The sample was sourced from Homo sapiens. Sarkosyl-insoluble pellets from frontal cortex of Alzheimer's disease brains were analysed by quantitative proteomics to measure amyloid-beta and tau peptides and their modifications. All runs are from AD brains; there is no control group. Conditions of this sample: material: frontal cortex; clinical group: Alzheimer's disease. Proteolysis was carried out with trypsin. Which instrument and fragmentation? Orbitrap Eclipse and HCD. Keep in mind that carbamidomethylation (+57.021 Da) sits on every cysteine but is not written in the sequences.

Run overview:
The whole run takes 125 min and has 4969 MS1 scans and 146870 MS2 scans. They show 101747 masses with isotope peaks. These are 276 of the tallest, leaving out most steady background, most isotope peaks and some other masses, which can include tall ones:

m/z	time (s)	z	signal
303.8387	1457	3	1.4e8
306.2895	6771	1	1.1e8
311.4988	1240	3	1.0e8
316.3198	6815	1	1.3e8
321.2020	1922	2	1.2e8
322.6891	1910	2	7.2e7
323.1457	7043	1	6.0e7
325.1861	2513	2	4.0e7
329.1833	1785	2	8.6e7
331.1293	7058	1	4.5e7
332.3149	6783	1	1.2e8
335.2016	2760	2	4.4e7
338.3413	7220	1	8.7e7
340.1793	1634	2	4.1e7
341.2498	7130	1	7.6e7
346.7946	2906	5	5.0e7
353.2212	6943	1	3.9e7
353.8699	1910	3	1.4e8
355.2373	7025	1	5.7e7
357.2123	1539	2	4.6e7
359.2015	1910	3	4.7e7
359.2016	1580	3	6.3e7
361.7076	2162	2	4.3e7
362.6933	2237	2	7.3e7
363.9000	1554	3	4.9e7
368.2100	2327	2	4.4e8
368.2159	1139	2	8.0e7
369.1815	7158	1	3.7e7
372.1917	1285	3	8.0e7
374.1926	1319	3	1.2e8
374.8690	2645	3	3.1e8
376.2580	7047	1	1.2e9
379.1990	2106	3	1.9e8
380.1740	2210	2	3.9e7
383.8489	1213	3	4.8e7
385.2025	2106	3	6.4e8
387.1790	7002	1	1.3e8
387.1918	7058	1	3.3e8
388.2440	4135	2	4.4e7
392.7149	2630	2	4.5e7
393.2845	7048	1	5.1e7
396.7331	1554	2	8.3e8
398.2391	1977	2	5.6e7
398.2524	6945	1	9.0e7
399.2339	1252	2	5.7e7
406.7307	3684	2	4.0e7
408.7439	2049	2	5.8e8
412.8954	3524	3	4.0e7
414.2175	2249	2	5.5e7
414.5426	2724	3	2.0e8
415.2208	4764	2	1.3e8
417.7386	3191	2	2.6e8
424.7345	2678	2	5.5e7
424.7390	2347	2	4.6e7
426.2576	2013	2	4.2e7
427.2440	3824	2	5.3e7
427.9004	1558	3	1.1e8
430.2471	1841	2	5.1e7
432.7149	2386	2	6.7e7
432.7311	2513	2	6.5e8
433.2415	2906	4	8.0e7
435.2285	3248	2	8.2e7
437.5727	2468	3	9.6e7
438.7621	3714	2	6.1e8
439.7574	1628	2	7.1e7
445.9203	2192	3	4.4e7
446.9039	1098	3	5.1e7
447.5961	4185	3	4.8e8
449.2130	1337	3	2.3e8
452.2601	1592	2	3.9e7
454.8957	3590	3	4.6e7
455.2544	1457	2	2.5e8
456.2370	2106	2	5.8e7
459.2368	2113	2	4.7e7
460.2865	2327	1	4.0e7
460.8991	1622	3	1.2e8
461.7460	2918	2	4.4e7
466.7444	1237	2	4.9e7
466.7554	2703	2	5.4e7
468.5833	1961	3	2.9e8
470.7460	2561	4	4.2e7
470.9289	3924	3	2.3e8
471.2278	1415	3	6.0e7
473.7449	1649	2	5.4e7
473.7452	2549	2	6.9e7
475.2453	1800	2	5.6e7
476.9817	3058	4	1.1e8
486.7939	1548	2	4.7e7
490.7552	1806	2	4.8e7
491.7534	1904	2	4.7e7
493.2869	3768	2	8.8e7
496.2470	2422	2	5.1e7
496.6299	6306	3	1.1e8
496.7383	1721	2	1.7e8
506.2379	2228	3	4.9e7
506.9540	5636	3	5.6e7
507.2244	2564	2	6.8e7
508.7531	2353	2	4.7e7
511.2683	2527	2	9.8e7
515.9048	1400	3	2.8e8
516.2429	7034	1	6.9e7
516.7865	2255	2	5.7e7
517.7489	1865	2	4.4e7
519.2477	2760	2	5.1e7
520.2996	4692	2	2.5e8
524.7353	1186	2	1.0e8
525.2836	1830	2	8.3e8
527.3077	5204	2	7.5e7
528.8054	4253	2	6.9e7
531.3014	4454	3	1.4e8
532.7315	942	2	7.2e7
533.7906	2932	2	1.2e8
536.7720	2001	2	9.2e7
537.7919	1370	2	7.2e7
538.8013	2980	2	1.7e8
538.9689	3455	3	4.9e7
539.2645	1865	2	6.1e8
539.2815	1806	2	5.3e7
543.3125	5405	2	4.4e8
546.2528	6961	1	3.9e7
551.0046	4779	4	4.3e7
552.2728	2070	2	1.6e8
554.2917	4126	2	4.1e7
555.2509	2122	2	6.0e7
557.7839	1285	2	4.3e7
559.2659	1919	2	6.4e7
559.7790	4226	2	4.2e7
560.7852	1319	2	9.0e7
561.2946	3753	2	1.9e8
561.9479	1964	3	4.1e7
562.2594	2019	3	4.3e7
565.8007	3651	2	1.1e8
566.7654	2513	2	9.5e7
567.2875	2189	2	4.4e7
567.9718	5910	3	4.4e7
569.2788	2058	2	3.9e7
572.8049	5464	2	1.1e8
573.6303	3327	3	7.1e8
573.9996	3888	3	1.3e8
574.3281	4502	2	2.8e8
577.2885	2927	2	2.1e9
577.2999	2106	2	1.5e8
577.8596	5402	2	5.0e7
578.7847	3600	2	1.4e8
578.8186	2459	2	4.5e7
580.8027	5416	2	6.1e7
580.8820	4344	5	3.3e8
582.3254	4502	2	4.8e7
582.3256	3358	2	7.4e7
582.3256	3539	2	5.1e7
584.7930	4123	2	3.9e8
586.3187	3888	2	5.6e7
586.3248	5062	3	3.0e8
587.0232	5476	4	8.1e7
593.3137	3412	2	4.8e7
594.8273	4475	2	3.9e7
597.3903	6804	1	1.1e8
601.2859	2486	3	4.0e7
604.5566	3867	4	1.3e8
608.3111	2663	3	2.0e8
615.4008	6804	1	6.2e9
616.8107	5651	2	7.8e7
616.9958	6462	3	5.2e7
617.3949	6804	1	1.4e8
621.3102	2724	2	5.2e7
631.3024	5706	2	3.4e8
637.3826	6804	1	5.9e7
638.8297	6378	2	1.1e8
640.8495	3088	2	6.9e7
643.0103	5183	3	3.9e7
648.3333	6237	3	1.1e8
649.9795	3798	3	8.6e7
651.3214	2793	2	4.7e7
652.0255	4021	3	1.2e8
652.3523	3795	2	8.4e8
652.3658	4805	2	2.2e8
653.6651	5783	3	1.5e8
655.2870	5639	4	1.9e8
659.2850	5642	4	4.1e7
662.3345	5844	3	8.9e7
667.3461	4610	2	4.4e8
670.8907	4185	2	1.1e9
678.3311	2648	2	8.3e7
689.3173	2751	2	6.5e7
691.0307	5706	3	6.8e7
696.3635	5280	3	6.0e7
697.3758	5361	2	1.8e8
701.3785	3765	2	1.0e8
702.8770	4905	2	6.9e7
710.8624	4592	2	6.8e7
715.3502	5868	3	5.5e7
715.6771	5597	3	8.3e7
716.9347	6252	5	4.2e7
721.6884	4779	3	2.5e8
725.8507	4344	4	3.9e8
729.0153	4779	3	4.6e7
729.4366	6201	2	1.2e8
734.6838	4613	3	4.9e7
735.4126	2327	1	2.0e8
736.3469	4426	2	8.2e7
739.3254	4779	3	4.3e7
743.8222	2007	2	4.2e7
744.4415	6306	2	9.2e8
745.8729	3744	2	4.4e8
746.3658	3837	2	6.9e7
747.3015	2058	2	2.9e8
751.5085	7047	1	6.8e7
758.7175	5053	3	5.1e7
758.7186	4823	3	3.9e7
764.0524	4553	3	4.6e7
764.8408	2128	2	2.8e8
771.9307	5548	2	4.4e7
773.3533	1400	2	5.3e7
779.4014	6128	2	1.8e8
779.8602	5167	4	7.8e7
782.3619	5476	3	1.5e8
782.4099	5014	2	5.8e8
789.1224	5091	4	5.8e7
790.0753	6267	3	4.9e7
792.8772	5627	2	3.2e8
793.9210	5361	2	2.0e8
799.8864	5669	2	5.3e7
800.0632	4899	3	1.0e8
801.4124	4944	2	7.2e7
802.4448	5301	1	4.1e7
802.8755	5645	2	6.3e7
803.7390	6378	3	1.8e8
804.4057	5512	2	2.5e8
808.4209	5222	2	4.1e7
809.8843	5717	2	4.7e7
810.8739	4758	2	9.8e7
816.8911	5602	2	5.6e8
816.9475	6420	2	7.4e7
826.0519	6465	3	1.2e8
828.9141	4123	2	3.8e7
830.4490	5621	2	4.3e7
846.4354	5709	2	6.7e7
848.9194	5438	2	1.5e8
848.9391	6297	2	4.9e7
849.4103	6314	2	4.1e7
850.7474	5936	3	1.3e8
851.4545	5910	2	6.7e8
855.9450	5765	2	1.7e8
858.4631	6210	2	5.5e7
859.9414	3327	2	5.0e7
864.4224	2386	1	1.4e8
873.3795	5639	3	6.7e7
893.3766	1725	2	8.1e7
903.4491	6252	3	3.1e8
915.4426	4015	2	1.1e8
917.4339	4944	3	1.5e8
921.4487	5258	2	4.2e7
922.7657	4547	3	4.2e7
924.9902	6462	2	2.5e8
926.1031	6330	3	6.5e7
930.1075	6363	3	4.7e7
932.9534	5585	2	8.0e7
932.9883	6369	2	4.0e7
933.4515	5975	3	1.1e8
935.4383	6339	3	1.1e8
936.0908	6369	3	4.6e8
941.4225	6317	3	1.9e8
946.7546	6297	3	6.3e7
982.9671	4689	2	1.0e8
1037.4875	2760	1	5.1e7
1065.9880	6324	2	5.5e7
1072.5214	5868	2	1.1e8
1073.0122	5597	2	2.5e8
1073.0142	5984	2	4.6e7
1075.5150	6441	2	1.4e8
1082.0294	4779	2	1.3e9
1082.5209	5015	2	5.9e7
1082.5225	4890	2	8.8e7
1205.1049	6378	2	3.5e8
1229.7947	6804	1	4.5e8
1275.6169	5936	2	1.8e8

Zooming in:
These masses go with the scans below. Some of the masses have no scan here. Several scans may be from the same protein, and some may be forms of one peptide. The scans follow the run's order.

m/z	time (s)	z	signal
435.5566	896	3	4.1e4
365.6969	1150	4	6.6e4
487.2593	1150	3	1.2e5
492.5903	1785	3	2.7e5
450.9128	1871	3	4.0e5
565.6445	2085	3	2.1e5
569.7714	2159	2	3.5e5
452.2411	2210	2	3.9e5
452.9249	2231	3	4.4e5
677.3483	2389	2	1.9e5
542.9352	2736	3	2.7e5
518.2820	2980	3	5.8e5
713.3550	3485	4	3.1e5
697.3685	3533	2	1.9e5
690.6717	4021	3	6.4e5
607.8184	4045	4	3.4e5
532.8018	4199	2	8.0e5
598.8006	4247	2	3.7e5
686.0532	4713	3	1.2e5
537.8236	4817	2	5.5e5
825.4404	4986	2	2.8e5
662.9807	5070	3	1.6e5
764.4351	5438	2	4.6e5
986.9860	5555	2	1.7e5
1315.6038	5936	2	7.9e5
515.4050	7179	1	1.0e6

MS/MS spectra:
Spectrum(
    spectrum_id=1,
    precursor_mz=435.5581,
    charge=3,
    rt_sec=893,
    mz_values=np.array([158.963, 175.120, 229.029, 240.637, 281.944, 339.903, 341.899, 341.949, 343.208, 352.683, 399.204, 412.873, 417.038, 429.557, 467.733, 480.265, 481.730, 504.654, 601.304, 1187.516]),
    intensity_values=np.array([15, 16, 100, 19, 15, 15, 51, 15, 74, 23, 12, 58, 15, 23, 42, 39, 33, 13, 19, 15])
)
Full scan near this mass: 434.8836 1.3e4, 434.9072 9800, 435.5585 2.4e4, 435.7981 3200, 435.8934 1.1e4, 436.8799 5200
Sequence: RGSGKDSHHPAR - fairly high
Protein: Myelin basic protein (MBP, P02686)
Fragment annotation: y(1) at 175.120, y(4)²⁺ at 240.637, y(3) at 343.208, y(6)²⁺ at 352.683, p-H2O³⁺ at 429.557, y(4) at 480.265, b(9)²⁺ at 481.730, b(6) at 601.304

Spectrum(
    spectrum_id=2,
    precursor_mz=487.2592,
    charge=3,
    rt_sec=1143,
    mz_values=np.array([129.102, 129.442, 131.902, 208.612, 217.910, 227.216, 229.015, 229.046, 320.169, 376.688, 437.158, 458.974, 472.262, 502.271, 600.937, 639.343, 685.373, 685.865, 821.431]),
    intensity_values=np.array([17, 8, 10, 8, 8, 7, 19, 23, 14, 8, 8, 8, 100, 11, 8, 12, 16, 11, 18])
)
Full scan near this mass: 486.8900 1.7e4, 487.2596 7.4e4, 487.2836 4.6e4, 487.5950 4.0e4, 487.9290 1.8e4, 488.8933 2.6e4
Sequence: RYPGPLHHQAQR - fairly high
Protein: ELAV-like protein 4 (ELAVL4, P26378)
Fragment annotation: b(2) at 320.169, y(4) at 502.271, y(5) at 639.343, b(7) at 821.431

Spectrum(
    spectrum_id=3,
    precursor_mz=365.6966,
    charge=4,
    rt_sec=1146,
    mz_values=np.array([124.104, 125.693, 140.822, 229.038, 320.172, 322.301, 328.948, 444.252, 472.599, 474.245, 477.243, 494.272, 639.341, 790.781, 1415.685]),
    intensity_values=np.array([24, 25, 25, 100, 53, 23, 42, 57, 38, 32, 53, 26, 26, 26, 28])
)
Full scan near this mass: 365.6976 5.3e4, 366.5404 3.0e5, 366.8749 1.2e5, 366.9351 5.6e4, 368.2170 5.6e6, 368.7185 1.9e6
Sequence: RYPGPLHHQAQR - fairly high
Protein: ELAV-like protein 4 (ELAVL4, P26378)
Fragment annotation: b(2) at 320.172, b(4) at 474.245, y(5) at 639.341

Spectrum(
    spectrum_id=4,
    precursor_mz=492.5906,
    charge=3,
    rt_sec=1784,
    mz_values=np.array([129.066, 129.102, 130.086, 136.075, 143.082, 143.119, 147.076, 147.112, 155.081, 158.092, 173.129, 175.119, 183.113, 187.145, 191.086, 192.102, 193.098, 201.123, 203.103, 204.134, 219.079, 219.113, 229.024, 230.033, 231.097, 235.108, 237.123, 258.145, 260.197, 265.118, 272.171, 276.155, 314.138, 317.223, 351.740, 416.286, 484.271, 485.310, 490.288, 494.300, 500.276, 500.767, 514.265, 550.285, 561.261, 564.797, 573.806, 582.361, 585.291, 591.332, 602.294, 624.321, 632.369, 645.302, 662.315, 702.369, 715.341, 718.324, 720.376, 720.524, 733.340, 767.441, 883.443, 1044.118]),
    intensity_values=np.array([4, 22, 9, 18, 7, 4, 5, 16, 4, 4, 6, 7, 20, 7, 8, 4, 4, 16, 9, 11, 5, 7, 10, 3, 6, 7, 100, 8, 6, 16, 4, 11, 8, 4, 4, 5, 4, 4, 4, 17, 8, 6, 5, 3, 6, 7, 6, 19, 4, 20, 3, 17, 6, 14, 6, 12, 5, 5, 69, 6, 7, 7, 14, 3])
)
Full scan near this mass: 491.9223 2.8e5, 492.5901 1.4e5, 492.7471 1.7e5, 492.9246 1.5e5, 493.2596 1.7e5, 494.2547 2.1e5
Sequence: EVTEQEKSEVLGK - high
Protein: Nesprin-1 (SYNE1, Q8NF91)
Fragment annotation: y(1)-H2O at 129.102, y(1)-NH3 at 130.086, y(1) at 147.112, a(2) at 201.123, y(2) at 204.134, y(3) at 317.223, y(4) at 416.286, y(9)-H2O²⁺ at 500.276, y(9)-NH3²⁺ at 500.767, y(10)-H2O²⁺ at 564.797, y(10)²⁺ at 573.806, y(11)²⁺ at 624.321, y(6) at 632.369
Likely co-fragmented peptide: TYETTLEK, charge 2, m/z 492.75; its peaks: b(2) at 265.118, y(2) at 276.155, y(4) at 490.288, y(5) at 591.332, y(6) at 720.376, y(7) at 883.443

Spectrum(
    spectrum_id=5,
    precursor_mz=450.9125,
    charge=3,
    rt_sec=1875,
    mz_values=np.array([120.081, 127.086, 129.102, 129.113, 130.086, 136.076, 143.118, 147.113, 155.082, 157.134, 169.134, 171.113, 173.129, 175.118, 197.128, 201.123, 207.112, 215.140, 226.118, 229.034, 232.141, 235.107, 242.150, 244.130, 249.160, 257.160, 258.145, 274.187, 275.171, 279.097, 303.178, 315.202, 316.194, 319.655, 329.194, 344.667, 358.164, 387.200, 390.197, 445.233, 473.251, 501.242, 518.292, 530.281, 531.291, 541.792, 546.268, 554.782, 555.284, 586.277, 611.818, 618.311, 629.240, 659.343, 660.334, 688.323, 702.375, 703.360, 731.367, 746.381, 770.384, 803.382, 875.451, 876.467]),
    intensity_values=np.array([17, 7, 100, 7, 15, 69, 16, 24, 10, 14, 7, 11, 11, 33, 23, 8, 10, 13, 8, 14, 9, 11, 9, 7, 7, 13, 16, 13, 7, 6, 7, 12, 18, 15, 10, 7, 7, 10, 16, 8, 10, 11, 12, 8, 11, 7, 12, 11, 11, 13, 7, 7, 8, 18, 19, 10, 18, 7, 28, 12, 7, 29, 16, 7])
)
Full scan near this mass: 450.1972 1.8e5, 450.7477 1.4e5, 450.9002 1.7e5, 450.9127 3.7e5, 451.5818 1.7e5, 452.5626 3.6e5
Sequence: KYAIEDLKDQK - high
Protein: Nesprin-1 (SYNE1, Q8NF91)
Fragment annotation: y(1)-H2O at 129.102, y(1)-NH3 at 130.086, Imm-Y at 136.076, y(1) at 147.113, y(2)-H2O at 257.160, y(2)-NH3 at 258.145, y(2) at 275.171, y(5)²⁺ at 316.194, int(IED) at 358.164, y(3) at 390.197, p-NH3³⁺ at 445.233, y(4) at 518.292, y(9)²⁺ at 530.281, y(10)²⁺ at 611.818, y(7) at 875.451

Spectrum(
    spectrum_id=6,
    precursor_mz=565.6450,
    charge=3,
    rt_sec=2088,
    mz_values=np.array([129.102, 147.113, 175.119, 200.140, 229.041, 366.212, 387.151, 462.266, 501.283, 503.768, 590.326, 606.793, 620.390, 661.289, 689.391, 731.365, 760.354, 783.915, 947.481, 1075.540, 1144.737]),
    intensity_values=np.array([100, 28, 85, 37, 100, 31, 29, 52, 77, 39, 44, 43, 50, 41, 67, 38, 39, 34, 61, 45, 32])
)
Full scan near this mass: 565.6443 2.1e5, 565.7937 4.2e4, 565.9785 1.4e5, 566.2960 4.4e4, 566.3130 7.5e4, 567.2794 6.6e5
Sequence: KIQIHQEEVQSSLR - high
Protein: Nesprin-1 (SYNE1, Q8NF91)
Fragment annotation: y(1) at 175.119, b(6)-NH3²⁺ at 366.212, int(QEE) at 387.151, y(4) at 462.266, b(8)²⁺ at 503.768, y(5) at 590.326, y(10)²⁺ at 606.793, b(5) at 620.390, y(6) at 689.391, y(13)²⁺ at 783.915, y(8) at 947.481, y(9) at 1075.540

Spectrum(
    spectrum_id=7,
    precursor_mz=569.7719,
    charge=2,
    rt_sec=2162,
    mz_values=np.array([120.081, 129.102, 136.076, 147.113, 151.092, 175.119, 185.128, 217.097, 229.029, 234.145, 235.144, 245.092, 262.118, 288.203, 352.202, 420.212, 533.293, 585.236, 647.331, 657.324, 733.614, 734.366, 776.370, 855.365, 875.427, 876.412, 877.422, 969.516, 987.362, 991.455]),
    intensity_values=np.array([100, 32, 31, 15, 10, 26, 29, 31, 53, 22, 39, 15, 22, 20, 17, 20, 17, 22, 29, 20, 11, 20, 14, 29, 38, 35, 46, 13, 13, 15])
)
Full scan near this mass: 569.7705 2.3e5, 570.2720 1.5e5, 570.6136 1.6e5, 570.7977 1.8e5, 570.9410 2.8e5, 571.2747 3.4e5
Sequence: FNTENLGESK - high
Protein: Nesprin-1 (SYNE1, Q8NF91)
Fragment annotation: Imm-F at 120.081, y(1)-H2O at 129.102, y(1) at 147.113, y(2) at 234.145, b(2)-NH3 at 245.092, b(2) at 262.118, y(4) at 420.212, y(5) at 533.293, y(6) at 647.331, b(7) at 776.370, y(8) at 877.422, y(9) at 991.455

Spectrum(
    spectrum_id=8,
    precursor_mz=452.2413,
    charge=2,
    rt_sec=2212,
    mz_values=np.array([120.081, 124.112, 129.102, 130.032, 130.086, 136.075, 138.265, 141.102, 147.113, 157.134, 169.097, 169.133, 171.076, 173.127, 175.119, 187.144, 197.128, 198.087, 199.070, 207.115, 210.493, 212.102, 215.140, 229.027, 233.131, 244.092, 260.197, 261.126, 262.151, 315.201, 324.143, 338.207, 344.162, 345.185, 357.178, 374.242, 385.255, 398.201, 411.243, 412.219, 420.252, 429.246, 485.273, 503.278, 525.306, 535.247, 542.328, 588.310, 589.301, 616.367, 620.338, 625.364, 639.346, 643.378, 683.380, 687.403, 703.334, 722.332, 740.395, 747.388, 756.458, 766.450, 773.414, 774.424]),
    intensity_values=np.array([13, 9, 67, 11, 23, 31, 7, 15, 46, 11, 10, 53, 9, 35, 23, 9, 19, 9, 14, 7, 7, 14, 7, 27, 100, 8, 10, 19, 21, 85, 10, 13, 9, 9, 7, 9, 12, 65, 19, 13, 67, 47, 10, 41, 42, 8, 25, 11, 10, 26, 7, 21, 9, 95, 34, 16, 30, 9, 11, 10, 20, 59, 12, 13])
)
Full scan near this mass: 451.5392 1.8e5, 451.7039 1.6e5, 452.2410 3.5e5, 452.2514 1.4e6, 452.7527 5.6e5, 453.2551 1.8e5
Sequence: ESALENLK - fairly high
Protein: Nesprin-1 (SYNE1, Q8NF91)
Fragment annotation: y(1)-H2O at 129.102, y(1)-NH3 at 130.086, y(1) at 147.113, b(2)-H2O at 199.070, y(2) at 260.197, y(3) at 374.242, y(4)-H2O at 485.273, y(4) at 503.278, y(5) at 616.367, y(6) at 687.403
Likely co-fragmented peptide: M[+15.9949]LTINPAK, charge 2, m/z 452.25; its peaks: b(2) at 261.126, y(3) at 315.201, y(4) at 429.246, y(5) at 542.328, b(5) at 589.301, y(6) at 643.378, y(7) at 756.458

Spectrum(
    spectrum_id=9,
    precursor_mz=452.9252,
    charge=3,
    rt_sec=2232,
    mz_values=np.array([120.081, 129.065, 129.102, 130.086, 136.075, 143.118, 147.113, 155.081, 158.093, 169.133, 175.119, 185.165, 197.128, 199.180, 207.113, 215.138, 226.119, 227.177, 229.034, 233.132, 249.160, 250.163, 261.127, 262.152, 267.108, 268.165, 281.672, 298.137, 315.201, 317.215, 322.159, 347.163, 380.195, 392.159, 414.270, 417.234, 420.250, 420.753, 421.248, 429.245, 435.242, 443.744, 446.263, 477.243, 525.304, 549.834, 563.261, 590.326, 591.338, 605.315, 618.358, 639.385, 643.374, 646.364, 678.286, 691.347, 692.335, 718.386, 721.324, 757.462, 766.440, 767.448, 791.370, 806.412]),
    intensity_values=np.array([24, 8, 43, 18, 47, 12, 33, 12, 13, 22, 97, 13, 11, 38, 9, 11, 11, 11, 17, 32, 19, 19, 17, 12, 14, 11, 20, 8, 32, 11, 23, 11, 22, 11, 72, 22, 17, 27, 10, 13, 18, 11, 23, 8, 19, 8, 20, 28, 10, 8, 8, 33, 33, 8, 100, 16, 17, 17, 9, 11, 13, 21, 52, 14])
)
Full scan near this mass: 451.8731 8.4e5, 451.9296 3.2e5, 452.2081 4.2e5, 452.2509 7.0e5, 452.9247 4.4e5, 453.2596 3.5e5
Sequence: IEHPLQPQPGLK - high
Protein: Nesprin-1 (SYNE1, Q8NF91)
Fragment annotation: y(1)-H2O at 129.102, y(1)-NH3 at 130.086, y(1) at 147.113, a(2) at 215.138, int(PGL) at 268.165, y(3) at 317.215, b(3) at 380.195, y(4) at 414.270, b(4) at 477.243, y(5)-NH3 at 525.304, b(5) at 590.326, y(6) at 639.385, b(6) at 718.386, y(7) at 767.448

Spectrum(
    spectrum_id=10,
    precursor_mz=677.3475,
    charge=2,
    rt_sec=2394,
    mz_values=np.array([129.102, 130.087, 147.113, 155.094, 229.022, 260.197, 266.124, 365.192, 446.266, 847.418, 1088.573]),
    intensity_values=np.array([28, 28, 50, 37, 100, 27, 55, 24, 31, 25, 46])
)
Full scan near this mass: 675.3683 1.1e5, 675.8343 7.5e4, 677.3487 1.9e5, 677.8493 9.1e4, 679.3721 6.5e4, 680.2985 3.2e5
Sequence: HQIQSWQGELK - high
Protein: Nesprin-1 (SYNE1, Q8NF91)
Fragment annotation: y(1)-H2O at 129.102, y(1)-NH3 at 130.087, y(1) at 147.113, y(2) at 260.197, b(2) at 266.124, y(4) at 446.266, y(9) at 1088.573

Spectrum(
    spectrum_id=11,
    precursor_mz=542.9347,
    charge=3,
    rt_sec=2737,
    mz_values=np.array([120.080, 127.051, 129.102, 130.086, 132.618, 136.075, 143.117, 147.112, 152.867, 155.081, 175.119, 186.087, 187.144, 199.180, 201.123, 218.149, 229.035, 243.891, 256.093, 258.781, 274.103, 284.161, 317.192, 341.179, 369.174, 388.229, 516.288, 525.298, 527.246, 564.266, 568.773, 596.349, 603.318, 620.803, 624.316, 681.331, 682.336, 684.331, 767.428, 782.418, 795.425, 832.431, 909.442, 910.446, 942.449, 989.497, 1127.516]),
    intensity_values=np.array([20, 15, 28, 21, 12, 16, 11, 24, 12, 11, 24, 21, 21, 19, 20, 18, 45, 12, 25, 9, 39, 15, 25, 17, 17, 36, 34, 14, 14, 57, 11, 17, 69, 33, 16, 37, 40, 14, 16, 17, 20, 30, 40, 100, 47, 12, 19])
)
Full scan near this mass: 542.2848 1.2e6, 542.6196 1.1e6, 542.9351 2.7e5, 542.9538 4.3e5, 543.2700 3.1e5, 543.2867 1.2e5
Sequence: GDTLIGQCADHLQAK - high
Protein: Nesprin-1 (SYNE1, Q8NF91)
Fragment annotation: y(1)-H2O at 129.102, y(1)-NH3 at 130.086, y(1) at 147.112, y(2)-NH3 at 201.123, y(2) at 218.149, b(3)-H2O at 256.093, b(3) at 274.103, b(4)-H2O at 369.174, y(9)-NH3²⁺ at 527.246, y(10)²⁺ at 564.266, y(5) at 596.349, y(11)²⁺ at 620.803, y(7) at 782.418, y(8) at 942.449, y(10) at 1127.516

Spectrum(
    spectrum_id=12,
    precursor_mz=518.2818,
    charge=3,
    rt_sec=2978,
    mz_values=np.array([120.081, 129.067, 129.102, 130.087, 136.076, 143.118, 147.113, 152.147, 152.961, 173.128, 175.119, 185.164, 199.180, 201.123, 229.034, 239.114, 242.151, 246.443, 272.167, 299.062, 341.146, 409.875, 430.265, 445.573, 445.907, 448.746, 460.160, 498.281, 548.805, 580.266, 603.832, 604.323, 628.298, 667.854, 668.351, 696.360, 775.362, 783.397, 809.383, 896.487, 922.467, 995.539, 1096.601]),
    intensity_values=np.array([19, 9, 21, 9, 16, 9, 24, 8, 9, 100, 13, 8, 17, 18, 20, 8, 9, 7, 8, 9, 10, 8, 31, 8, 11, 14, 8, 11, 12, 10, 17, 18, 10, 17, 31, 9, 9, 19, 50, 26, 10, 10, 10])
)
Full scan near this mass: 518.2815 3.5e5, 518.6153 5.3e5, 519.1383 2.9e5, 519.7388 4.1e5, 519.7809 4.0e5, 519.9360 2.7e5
Sequence: SLQQTVLSHEPSVK - high
Protein: Nesprin-1 (SYNE1, Q8NF91)
Fragment annotation: y(1)-H2O at 129.102, y(1)-NH3 at 130.087, y(1) at 147.113, a(2) at 173.128, b(2) at 201.123, int(LQ) at 242.151, y(4) at 430.265, y(8)²⁺ at 448.746, y(9)²⁺ at 498.281, y(10)²⁺ at 548.805, y(11)-H2O²⁺ at 603.832, y(11)-NH3²⁺ at 604.323, y(12)-H2O²⁺ at 667.854, y(12)-NH3²⁺ at 668.351, y(6) at 696.360, y(7) at 783.397, y(8) at 896.487, y(9) at 995.539, y(10) at 1096.601

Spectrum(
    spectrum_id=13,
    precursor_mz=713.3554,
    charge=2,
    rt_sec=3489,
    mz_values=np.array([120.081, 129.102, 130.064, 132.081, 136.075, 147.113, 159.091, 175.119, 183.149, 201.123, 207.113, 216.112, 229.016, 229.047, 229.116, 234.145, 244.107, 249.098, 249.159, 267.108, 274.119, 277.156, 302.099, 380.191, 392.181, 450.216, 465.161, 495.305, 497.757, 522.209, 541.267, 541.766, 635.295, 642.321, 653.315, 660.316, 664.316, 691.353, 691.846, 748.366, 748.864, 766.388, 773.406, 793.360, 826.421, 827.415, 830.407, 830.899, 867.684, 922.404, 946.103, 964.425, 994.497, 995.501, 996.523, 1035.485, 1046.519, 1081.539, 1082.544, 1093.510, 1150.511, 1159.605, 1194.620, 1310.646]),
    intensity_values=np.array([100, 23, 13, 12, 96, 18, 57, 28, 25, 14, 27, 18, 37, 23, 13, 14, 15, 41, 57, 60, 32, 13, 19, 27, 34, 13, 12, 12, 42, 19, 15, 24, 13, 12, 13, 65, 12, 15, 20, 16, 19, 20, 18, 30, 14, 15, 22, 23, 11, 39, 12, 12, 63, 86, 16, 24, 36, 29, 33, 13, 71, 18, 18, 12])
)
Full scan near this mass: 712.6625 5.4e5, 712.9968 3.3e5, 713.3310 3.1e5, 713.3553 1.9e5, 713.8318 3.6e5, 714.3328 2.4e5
Sequence: EHICLLPDDVSK - high
Protein: Nesprin-1 (SYNE1, Q8NF91)
Fragment annotation: y(1)-H2O at 129.102, y(1) at 147.113, y(2) at 234.145, b(2)-H2O at 249.098, b(2) at 267.108, b(3) at 380.191, b(4)-H2O at 522.209, b(5)-H2O at 635.295, b(5) at 653.315, y(6) at 660.316, b(6) at 766.388, y(7) at 773.406, y(9) at 1046.519, b(9) at 1093.510, y(10) at 1159.605

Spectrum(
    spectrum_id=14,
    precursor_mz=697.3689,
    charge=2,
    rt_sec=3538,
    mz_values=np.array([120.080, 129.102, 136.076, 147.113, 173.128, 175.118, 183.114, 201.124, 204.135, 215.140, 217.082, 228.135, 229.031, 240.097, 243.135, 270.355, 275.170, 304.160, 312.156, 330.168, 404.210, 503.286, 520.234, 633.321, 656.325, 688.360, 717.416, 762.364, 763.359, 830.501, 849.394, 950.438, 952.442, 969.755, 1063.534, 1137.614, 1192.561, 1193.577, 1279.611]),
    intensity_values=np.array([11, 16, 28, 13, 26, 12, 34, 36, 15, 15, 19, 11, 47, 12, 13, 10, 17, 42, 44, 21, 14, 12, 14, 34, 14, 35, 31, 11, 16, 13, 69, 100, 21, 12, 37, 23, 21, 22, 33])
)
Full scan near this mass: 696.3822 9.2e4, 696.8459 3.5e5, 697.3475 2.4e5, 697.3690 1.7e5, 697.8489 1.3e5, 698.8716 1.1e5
Sequence: QQGSYILTVEAGK - high
Protein: Nesprin-1 (SYNE1, Q8NF91)
Fragment annotation: y(1)-H2O at 129.102, Imm-Y at 136.076, y(1) at 147.113, y(2) at 204.135, b(2)-NH3 at 240.097, y(3) at 275.170, y(4) at 404.210, y(5) at 503.286, p-H2O²⁺ at 688.360, y(7) at 717.416, y(8) at 830.501, y(11) at 1137.614
Likely co-fragmented peptide: ISELTSELTDER, charge 2, m/z 696.85; its peaks: y(1) at 175.118, b(2) at 201.124, y(2) at 304.160, b(3) at 330.168, y(4) at 520.234, y(5) at 633.321, y(6) at 762.364, y(7) at 849.394, y(8) at 950.438, y(9) at 1063.534, y(11) at 1279.611

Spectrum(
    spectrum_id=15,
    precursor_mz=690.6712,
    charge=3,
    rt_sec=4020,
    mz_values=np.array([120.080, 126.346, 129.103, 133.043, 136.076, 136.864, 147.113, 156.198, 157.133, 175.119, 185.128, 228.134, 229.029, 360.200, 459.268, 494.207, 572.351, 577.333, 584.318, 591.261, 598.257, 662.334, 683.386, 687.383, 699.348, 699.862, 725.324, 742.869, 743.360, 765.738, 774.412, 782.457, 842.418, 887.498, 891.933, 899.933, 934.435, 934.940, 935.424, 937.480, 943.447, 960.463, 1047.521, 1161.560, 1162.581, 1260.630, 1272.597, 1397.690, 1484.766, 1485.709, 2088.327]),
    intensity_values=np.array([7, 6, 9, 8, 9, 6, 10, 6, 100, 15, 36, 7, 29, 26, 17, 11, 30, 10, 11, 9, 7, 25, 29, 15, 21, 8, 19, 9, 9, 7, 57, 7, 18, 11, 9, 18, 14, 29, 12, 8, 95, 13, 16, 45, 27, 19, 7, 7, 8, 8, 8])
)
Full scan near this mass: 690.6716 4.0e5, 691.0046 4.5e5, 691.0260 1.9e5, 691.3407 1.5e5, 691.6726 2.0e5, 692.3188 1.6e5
Sequence: ALSDAQSHVNCLSDLVGQR - high
Protein: Nesprin-1 (SYNE1, Q8NF91)
Fragment annotation: Imm-C(cam) at 133.043, a(2) at 157.133, y(1) at 175.119, b(2) at 185.128, y(3) at 360.200, y(4) at 459.268, y(5) at 572.351, y(6) at 687.383, y(12)²⁺ at 699.348, y(13)²⁺ at 742.869, y(7) at 774.412, y(15)²⁺ at 842.418, y(8) at 887.498, y(16)²⁺ at 899.933, y(17)-H2O²⁺ at 934.435, y(17)-NH3²⁺ at 934.940, y(17)²⁺ at 943.447, y(9) at 1047.521, y(10) at 1161.560, y(11) at 1260.630, y(12) at 1397.690

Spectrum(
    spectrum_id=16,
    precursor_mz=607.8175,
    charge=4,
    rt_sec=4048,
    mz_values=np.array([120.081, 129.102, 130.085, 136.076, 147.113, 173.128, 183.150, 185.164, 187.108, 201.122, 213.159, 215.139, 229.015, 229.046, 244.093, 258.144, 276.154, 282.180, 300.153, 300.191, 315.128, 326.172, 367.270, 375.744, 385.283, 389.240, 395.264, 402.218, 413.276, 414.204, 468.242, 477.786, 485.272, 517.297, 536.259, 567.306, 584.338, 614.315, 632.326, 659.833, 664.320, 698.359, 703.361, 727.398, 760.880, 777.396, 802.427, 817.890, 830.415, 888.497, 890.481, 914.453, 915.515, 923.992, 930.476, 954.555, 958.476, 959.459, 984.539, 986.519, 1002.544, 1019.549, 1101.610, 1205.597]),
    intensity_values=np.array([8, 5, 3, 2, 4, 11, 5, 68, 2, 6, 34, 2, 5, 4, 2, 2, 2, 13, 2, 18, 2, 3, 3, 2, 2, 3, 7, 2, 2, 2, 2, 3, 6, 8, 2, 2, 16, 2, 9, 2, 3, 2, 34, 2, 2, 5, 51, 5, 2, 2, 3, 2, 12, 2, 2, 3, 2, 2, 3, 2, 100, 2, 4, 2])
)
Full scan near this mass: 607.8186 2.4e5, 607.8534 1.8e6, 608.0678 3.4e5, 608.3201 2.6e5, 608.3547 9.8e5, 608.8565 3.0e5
Sequence: KNEIVPIDSNLDAEILQDHHK - fairly high
Protein: Nesprin-1 (SYNE1, Q8NF91)
Fragment annotation: y(1)-H2O at 129.102, y(1)-NH3 at 130.085, y(1) at 147.113, b(4)-NH3 at 468.242, b(4) at 485.272, y(4) at 536.259, b(5)-NH3 at 567.306, b(5) at 584.338, y(11)²⁺ at 659.833, y(5) at 664.320, b(14)-H2O²⁺ at 760.880, y(6) at 777.396, y(14)²⁺ at 817.890, y(7) at 890.481, y(16)-NH3²⁺ at 914.453, y(10) at 1205.597
Likely co-fragmented peptide: LVSIVADQLEK, charge 2, m/z 607.85; its peaks: b(2) at 213.159, y(2) at 276.154, b(3) at 300.191, y(3) at 389.240, b(4) at 413.276, y(4) at 517.297, y(5) at 632.326, y(6) at 703.361, y(7) at 802.427, y(8) at 915.515, y(9) at 1002.544, y(10) at 1101.610

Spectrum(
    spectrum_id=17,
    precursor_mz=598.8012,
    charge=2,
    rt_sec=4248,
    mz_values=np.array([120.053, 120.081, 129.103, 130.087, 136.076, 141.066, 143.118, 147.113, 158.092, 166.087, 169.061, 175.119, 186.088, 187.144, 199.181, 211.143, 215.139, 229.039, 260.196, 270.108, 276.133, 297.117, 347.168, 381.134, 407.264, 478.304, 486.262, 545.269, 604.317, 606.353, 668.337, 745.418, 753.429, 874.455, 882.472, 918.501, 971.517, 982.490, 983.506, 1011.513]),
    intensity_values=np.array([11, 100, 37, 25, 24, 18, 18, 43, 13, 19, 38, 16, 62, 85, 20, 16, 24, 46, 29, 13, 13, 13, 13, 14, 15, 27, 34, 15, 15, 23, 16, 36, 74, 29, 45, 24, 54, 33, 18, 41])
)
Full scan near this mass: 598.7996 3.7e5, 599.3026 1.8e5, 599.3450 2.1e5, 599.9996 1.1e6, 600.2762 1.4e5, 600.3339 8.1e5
Sequence: ANEEFQAFLK - high
Protein: Nesprin-1 (SYNE1, Q8NF91)
Fragment annotation: Imm-F at 120.081, y(1)-H2O at 129.103, y(1)-NH3 at 130.087, y(1) at 147.113, a(2) at 158.092, b(2)-NH3 at 169.061, b(2) at 186.088, y(2) at 260.196, int(FQ) at 276.133, b(3)-H2O at 297.117, y(3) at 407.264, y(4) at 478.304, y(5) at 606.353, y(6) at 753.429, y(7) at 882.472, y(8) at 1011.513

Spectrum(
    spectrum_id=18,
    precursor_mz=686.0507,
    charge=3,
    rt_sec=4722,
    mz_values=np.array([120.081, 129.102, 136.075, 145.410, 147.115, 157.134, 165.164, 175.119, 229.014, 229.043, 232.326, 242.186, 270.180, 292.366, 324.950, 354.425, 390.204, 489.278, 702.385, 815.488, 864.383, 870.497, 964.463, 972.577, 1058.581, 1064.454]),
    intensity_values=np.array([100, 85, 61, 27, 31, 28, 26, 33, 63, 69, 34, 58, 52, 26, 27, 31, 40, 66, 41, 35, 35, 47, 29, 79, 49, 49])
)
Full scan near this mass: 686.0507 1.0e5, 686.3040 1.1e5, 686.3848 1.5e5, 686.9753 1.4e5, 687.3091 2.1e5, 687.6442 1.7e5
Sequence: KIQVSVTNLEELNVVQSR - fairly high
Protein: Nesprin-1 (SYNE1, Q8NF91)
Fragment annotation: y(1) at 175.119, b(2) at 242.186, y(3) at 390.204, y(4) at 489.278, y(6) at 702.385, y(7) at 815.488, b(8) at 870.497

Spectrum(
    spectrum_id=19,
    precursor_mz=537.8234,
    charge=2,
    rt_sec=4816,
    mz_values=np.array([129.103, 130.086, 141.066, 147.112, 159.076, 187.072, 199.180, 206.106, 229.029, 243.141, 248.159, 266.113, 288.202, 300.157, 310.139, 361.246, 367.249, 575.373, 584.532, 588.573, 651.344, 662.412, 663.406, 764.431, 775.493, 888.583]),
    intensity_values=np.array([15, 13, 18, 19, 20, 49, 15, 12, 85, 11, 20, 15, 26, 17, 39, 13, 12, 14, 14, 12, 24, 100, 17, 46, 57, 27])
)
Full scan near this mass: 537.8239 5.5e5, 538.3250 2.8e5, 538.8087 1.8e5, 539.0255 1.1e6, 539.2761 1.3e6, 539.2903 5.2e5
Sequence: GELLSTLLTK - high
Protein: Nesprin-1 (SYNE1, Q8NF91)
Fragment annotation: y(1)-H2O at 129.103, y(1)-NH3 at 130.086, y(1) at 147.112, a(2) at 159.076, b(2) at 187.072, y(2) at 248.159, b(3) at 300.157, y(3) at 361.246, y(5) at 575.373, y(6) at 662.412, y(7) at 775.493, y(8) at 888.583

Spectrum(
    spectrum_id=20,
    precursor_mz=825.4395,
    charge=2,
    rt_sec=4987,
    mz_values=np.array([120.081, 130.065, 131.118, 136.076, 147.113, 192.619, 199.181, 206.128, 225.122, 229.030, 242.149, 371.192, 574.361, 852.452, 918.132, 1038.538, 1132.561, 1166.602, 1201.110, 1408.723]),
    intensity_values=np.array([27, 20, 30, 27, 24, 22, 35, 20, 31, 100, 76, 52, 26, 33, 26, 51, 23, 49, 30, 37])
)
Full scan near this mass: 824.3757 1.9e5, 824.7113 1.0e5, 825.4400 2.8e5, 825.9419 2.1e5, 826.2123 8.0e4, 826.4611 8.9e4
Sequence: LQELQSVYDSVLQK - high
Protein: Nesprin-1 (SYNE1, Q8NF91)
Fragment annotation: Imm-Y at 136.076, y(1) at 147.113, b(2)-NH3 at 225.122, b(2) at 242.149, b(3) at 371.192, y(5) at 574.361, y(7) at 852.452, y(9) at 1038.538, y(10) at 1166.602, y(12) at 1408.723

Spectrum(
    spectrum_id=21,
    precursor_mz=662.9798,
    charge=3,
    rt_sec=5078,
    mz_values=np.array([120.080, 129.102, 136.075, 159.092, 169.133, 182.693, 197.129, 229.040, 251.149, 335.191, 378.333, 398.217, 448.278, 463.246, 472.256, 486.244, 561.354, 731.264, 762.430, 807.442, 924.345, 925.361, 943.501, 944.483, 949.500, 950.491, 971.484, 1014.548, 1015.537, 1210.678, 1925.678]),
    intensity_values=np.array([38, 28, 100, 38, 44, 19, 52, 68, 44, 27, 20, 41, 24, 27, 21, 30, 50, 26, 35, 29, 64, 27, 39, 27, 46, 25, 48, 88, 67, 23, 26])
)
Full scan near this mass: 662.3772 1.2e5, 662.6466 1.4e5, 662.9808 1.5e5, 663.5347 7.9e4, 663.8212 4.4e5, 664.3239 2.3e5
Sequence: YRCEADELDSWLLSTK picked at isotope +1 - fairly high
Protein: Nesprin-1 (SYNE1, Q8NF91)
Fragment annotation: y(1)-H2O at 129.102, Imm-Y at 136.075, y(3)-H2O²⁺ at 159.092, y(3) at 335.191, y(4) at 448.278, y(5) at 561.354, b(7) at 924.345, y(8) at 949.500

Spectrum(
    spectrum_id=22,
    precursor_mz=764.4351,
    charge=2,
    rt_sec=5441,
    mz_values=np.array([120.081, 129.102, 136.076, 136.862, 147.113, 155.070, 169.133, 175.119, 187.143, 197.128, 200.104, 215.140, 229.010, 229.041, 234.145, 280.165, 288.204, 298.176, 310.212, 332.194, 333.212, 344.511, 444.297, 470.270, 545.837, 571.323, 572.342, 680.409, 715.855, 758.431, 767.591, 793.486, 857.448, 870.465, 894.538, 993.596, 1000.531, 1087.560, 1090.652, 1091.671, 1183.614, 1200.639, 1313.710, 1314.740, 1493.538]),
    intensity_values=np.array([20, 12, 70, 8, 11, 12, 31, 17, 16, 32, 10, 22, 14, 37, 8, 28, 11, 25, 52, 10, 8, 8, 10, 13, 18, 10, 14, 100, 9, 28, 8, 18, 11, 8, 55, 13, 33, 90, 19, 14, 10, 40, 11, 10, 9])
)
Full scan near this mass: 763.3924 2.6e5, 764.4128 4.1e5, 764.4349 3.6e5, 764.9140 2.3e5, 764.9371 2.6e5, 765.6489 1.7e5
Sequence: LTLLSNQWQGVIR - high
Protein: Nesprin-1 (SYNE1, Q8NF91)
Fragment annotation: y(1) at 175.119, a(2) at 187.143, b(2)-H2O at 197.128, b(2) at 215.140, y(2) at 288.204, b(3)-H2O at 310.212, y(4) at 444.297, y(5) at 572.342, y(6) at 758.431, y(8) at 1000.531, y(9) at 1087.560, y(10)-NH3 at 1183.614, y(10) at 1200.639, y(11) at 1313.710

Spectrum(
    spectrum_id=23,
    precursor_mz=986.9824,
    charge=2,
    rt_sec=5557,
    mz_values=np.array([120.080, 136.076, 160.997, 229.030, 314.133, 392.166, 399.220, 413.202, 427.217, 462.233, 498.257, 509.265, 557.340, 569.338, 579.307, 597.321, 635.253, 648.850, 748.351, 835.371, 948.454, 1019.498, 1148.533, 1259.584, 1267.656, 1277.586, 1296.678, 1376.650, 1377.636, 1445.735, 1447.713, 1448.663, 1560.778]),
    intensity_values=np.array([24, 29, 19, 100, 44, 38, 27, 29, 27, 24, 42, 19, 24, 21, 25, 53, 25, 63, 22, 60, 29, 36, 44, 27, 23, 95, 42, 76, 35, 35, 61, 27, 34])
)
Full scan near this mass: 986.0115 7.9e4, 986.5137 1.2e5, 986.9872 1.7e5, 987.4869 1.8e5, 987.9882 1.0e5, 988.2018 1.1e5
Sequence: VPTDLAVEEALSLQDGCR - high
Protein: Nesprin-1 (SYNE1, Q8NF91)
Fragment annotation: int(PTD) at 314.133, y(3) at 392.166, int(DLAV) at 399.220, b(4) at 413.202, int(PTDL) at 427.217, int(PTDLA) at 498.257, b(6)-H2O at 579.307, b(6) at 597.321, y(5) at 635.253, y(6) at 748.351, y(7) at 835.371, y(8) at 948.454, y(9) at 1019.498, y(10) at 1148.533, y(11)-H2O at 1259.584, y(11) at 1277.586, y(12) at 1376.650, y(13) at 1447.713, y(14) at 1560.778

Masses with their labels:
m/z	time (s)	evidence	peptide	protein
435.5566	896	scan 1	RGSGKDSHHPAR	MBP
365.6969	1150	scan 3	RYPGPLHHQAQR	ELAVL4
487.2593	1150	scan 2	RYPGPLHHQAQR	ELAVL4
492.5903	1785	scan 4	EVTEQEKSEVLGK	SYNE1
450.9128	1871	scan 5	KYAIEDLKDQK	SYNE1
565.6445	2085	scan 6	KIQIHQEEVQSSLR	SYNE1
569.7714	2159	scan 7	FNTENLGESK	SYNE1
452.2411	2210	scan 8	ESALENLK	SYNE1
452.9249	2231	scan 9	IEHPLQPQPGLK	SYNE1
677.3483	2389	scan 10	HQIQSWQGELK	SYNE1
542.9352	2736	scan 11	GDTLIGQCADHLQAK	SYNE1
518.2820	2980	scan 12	SLQQTVLSHEPSVK	SYNE1
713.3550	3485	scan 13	EHICLLPDDVSK	SYNE1
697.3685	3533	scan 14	QQGSYILTVEAGK	SYNE1
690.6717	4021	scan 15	ALSDAQSHVNCLSDLVGQR	SYNE1
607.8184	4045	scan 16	KNEIVPIDSNLDAEILQDHHK	SYNE1
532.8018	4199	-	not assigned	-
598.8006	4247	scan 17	ANEEFQAFLK	SYNE1
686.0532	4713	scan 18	KIQVSVTNLEELNVVQSR	SYNE1
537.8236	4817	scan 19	GELLSTLLTK	SYNE1
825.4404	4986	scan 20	LQELQSVYDSVLQK	SYNE1
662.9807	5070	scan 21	YRCEADELDSWLLSTK picked at isotope +1	SYNE1
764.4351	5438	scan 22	LTLLSNQWQGVIR	SYNE1
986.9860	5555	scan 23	VPTDLAVEEALSLQDGCR	SYNE1
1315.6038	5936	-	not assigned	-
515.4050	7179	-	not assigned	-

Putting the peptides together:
- Scans 4, 5, 6, 7, 8, 9, 10, 11, 12, 13, 14, 15, 16, 17, 18, 19, 20, 21, 22 and 23: 20 peptides of Nesprin-1 (SYNE1, Q8NF91). These scans cover residues 2492-2501, 2538-2547, 2756-2767, 3128-3137, 3165-3172, 3861-3874, 3987-4001, 4289-4299, 4335-4352, 4426-4444, 4480-4491, 4523-4549, 4700-4717, 4856-4866, 4926-4939, 6088-6103, 7537-7549, 7617-7629 and 8573-8593 of its 8797 residues.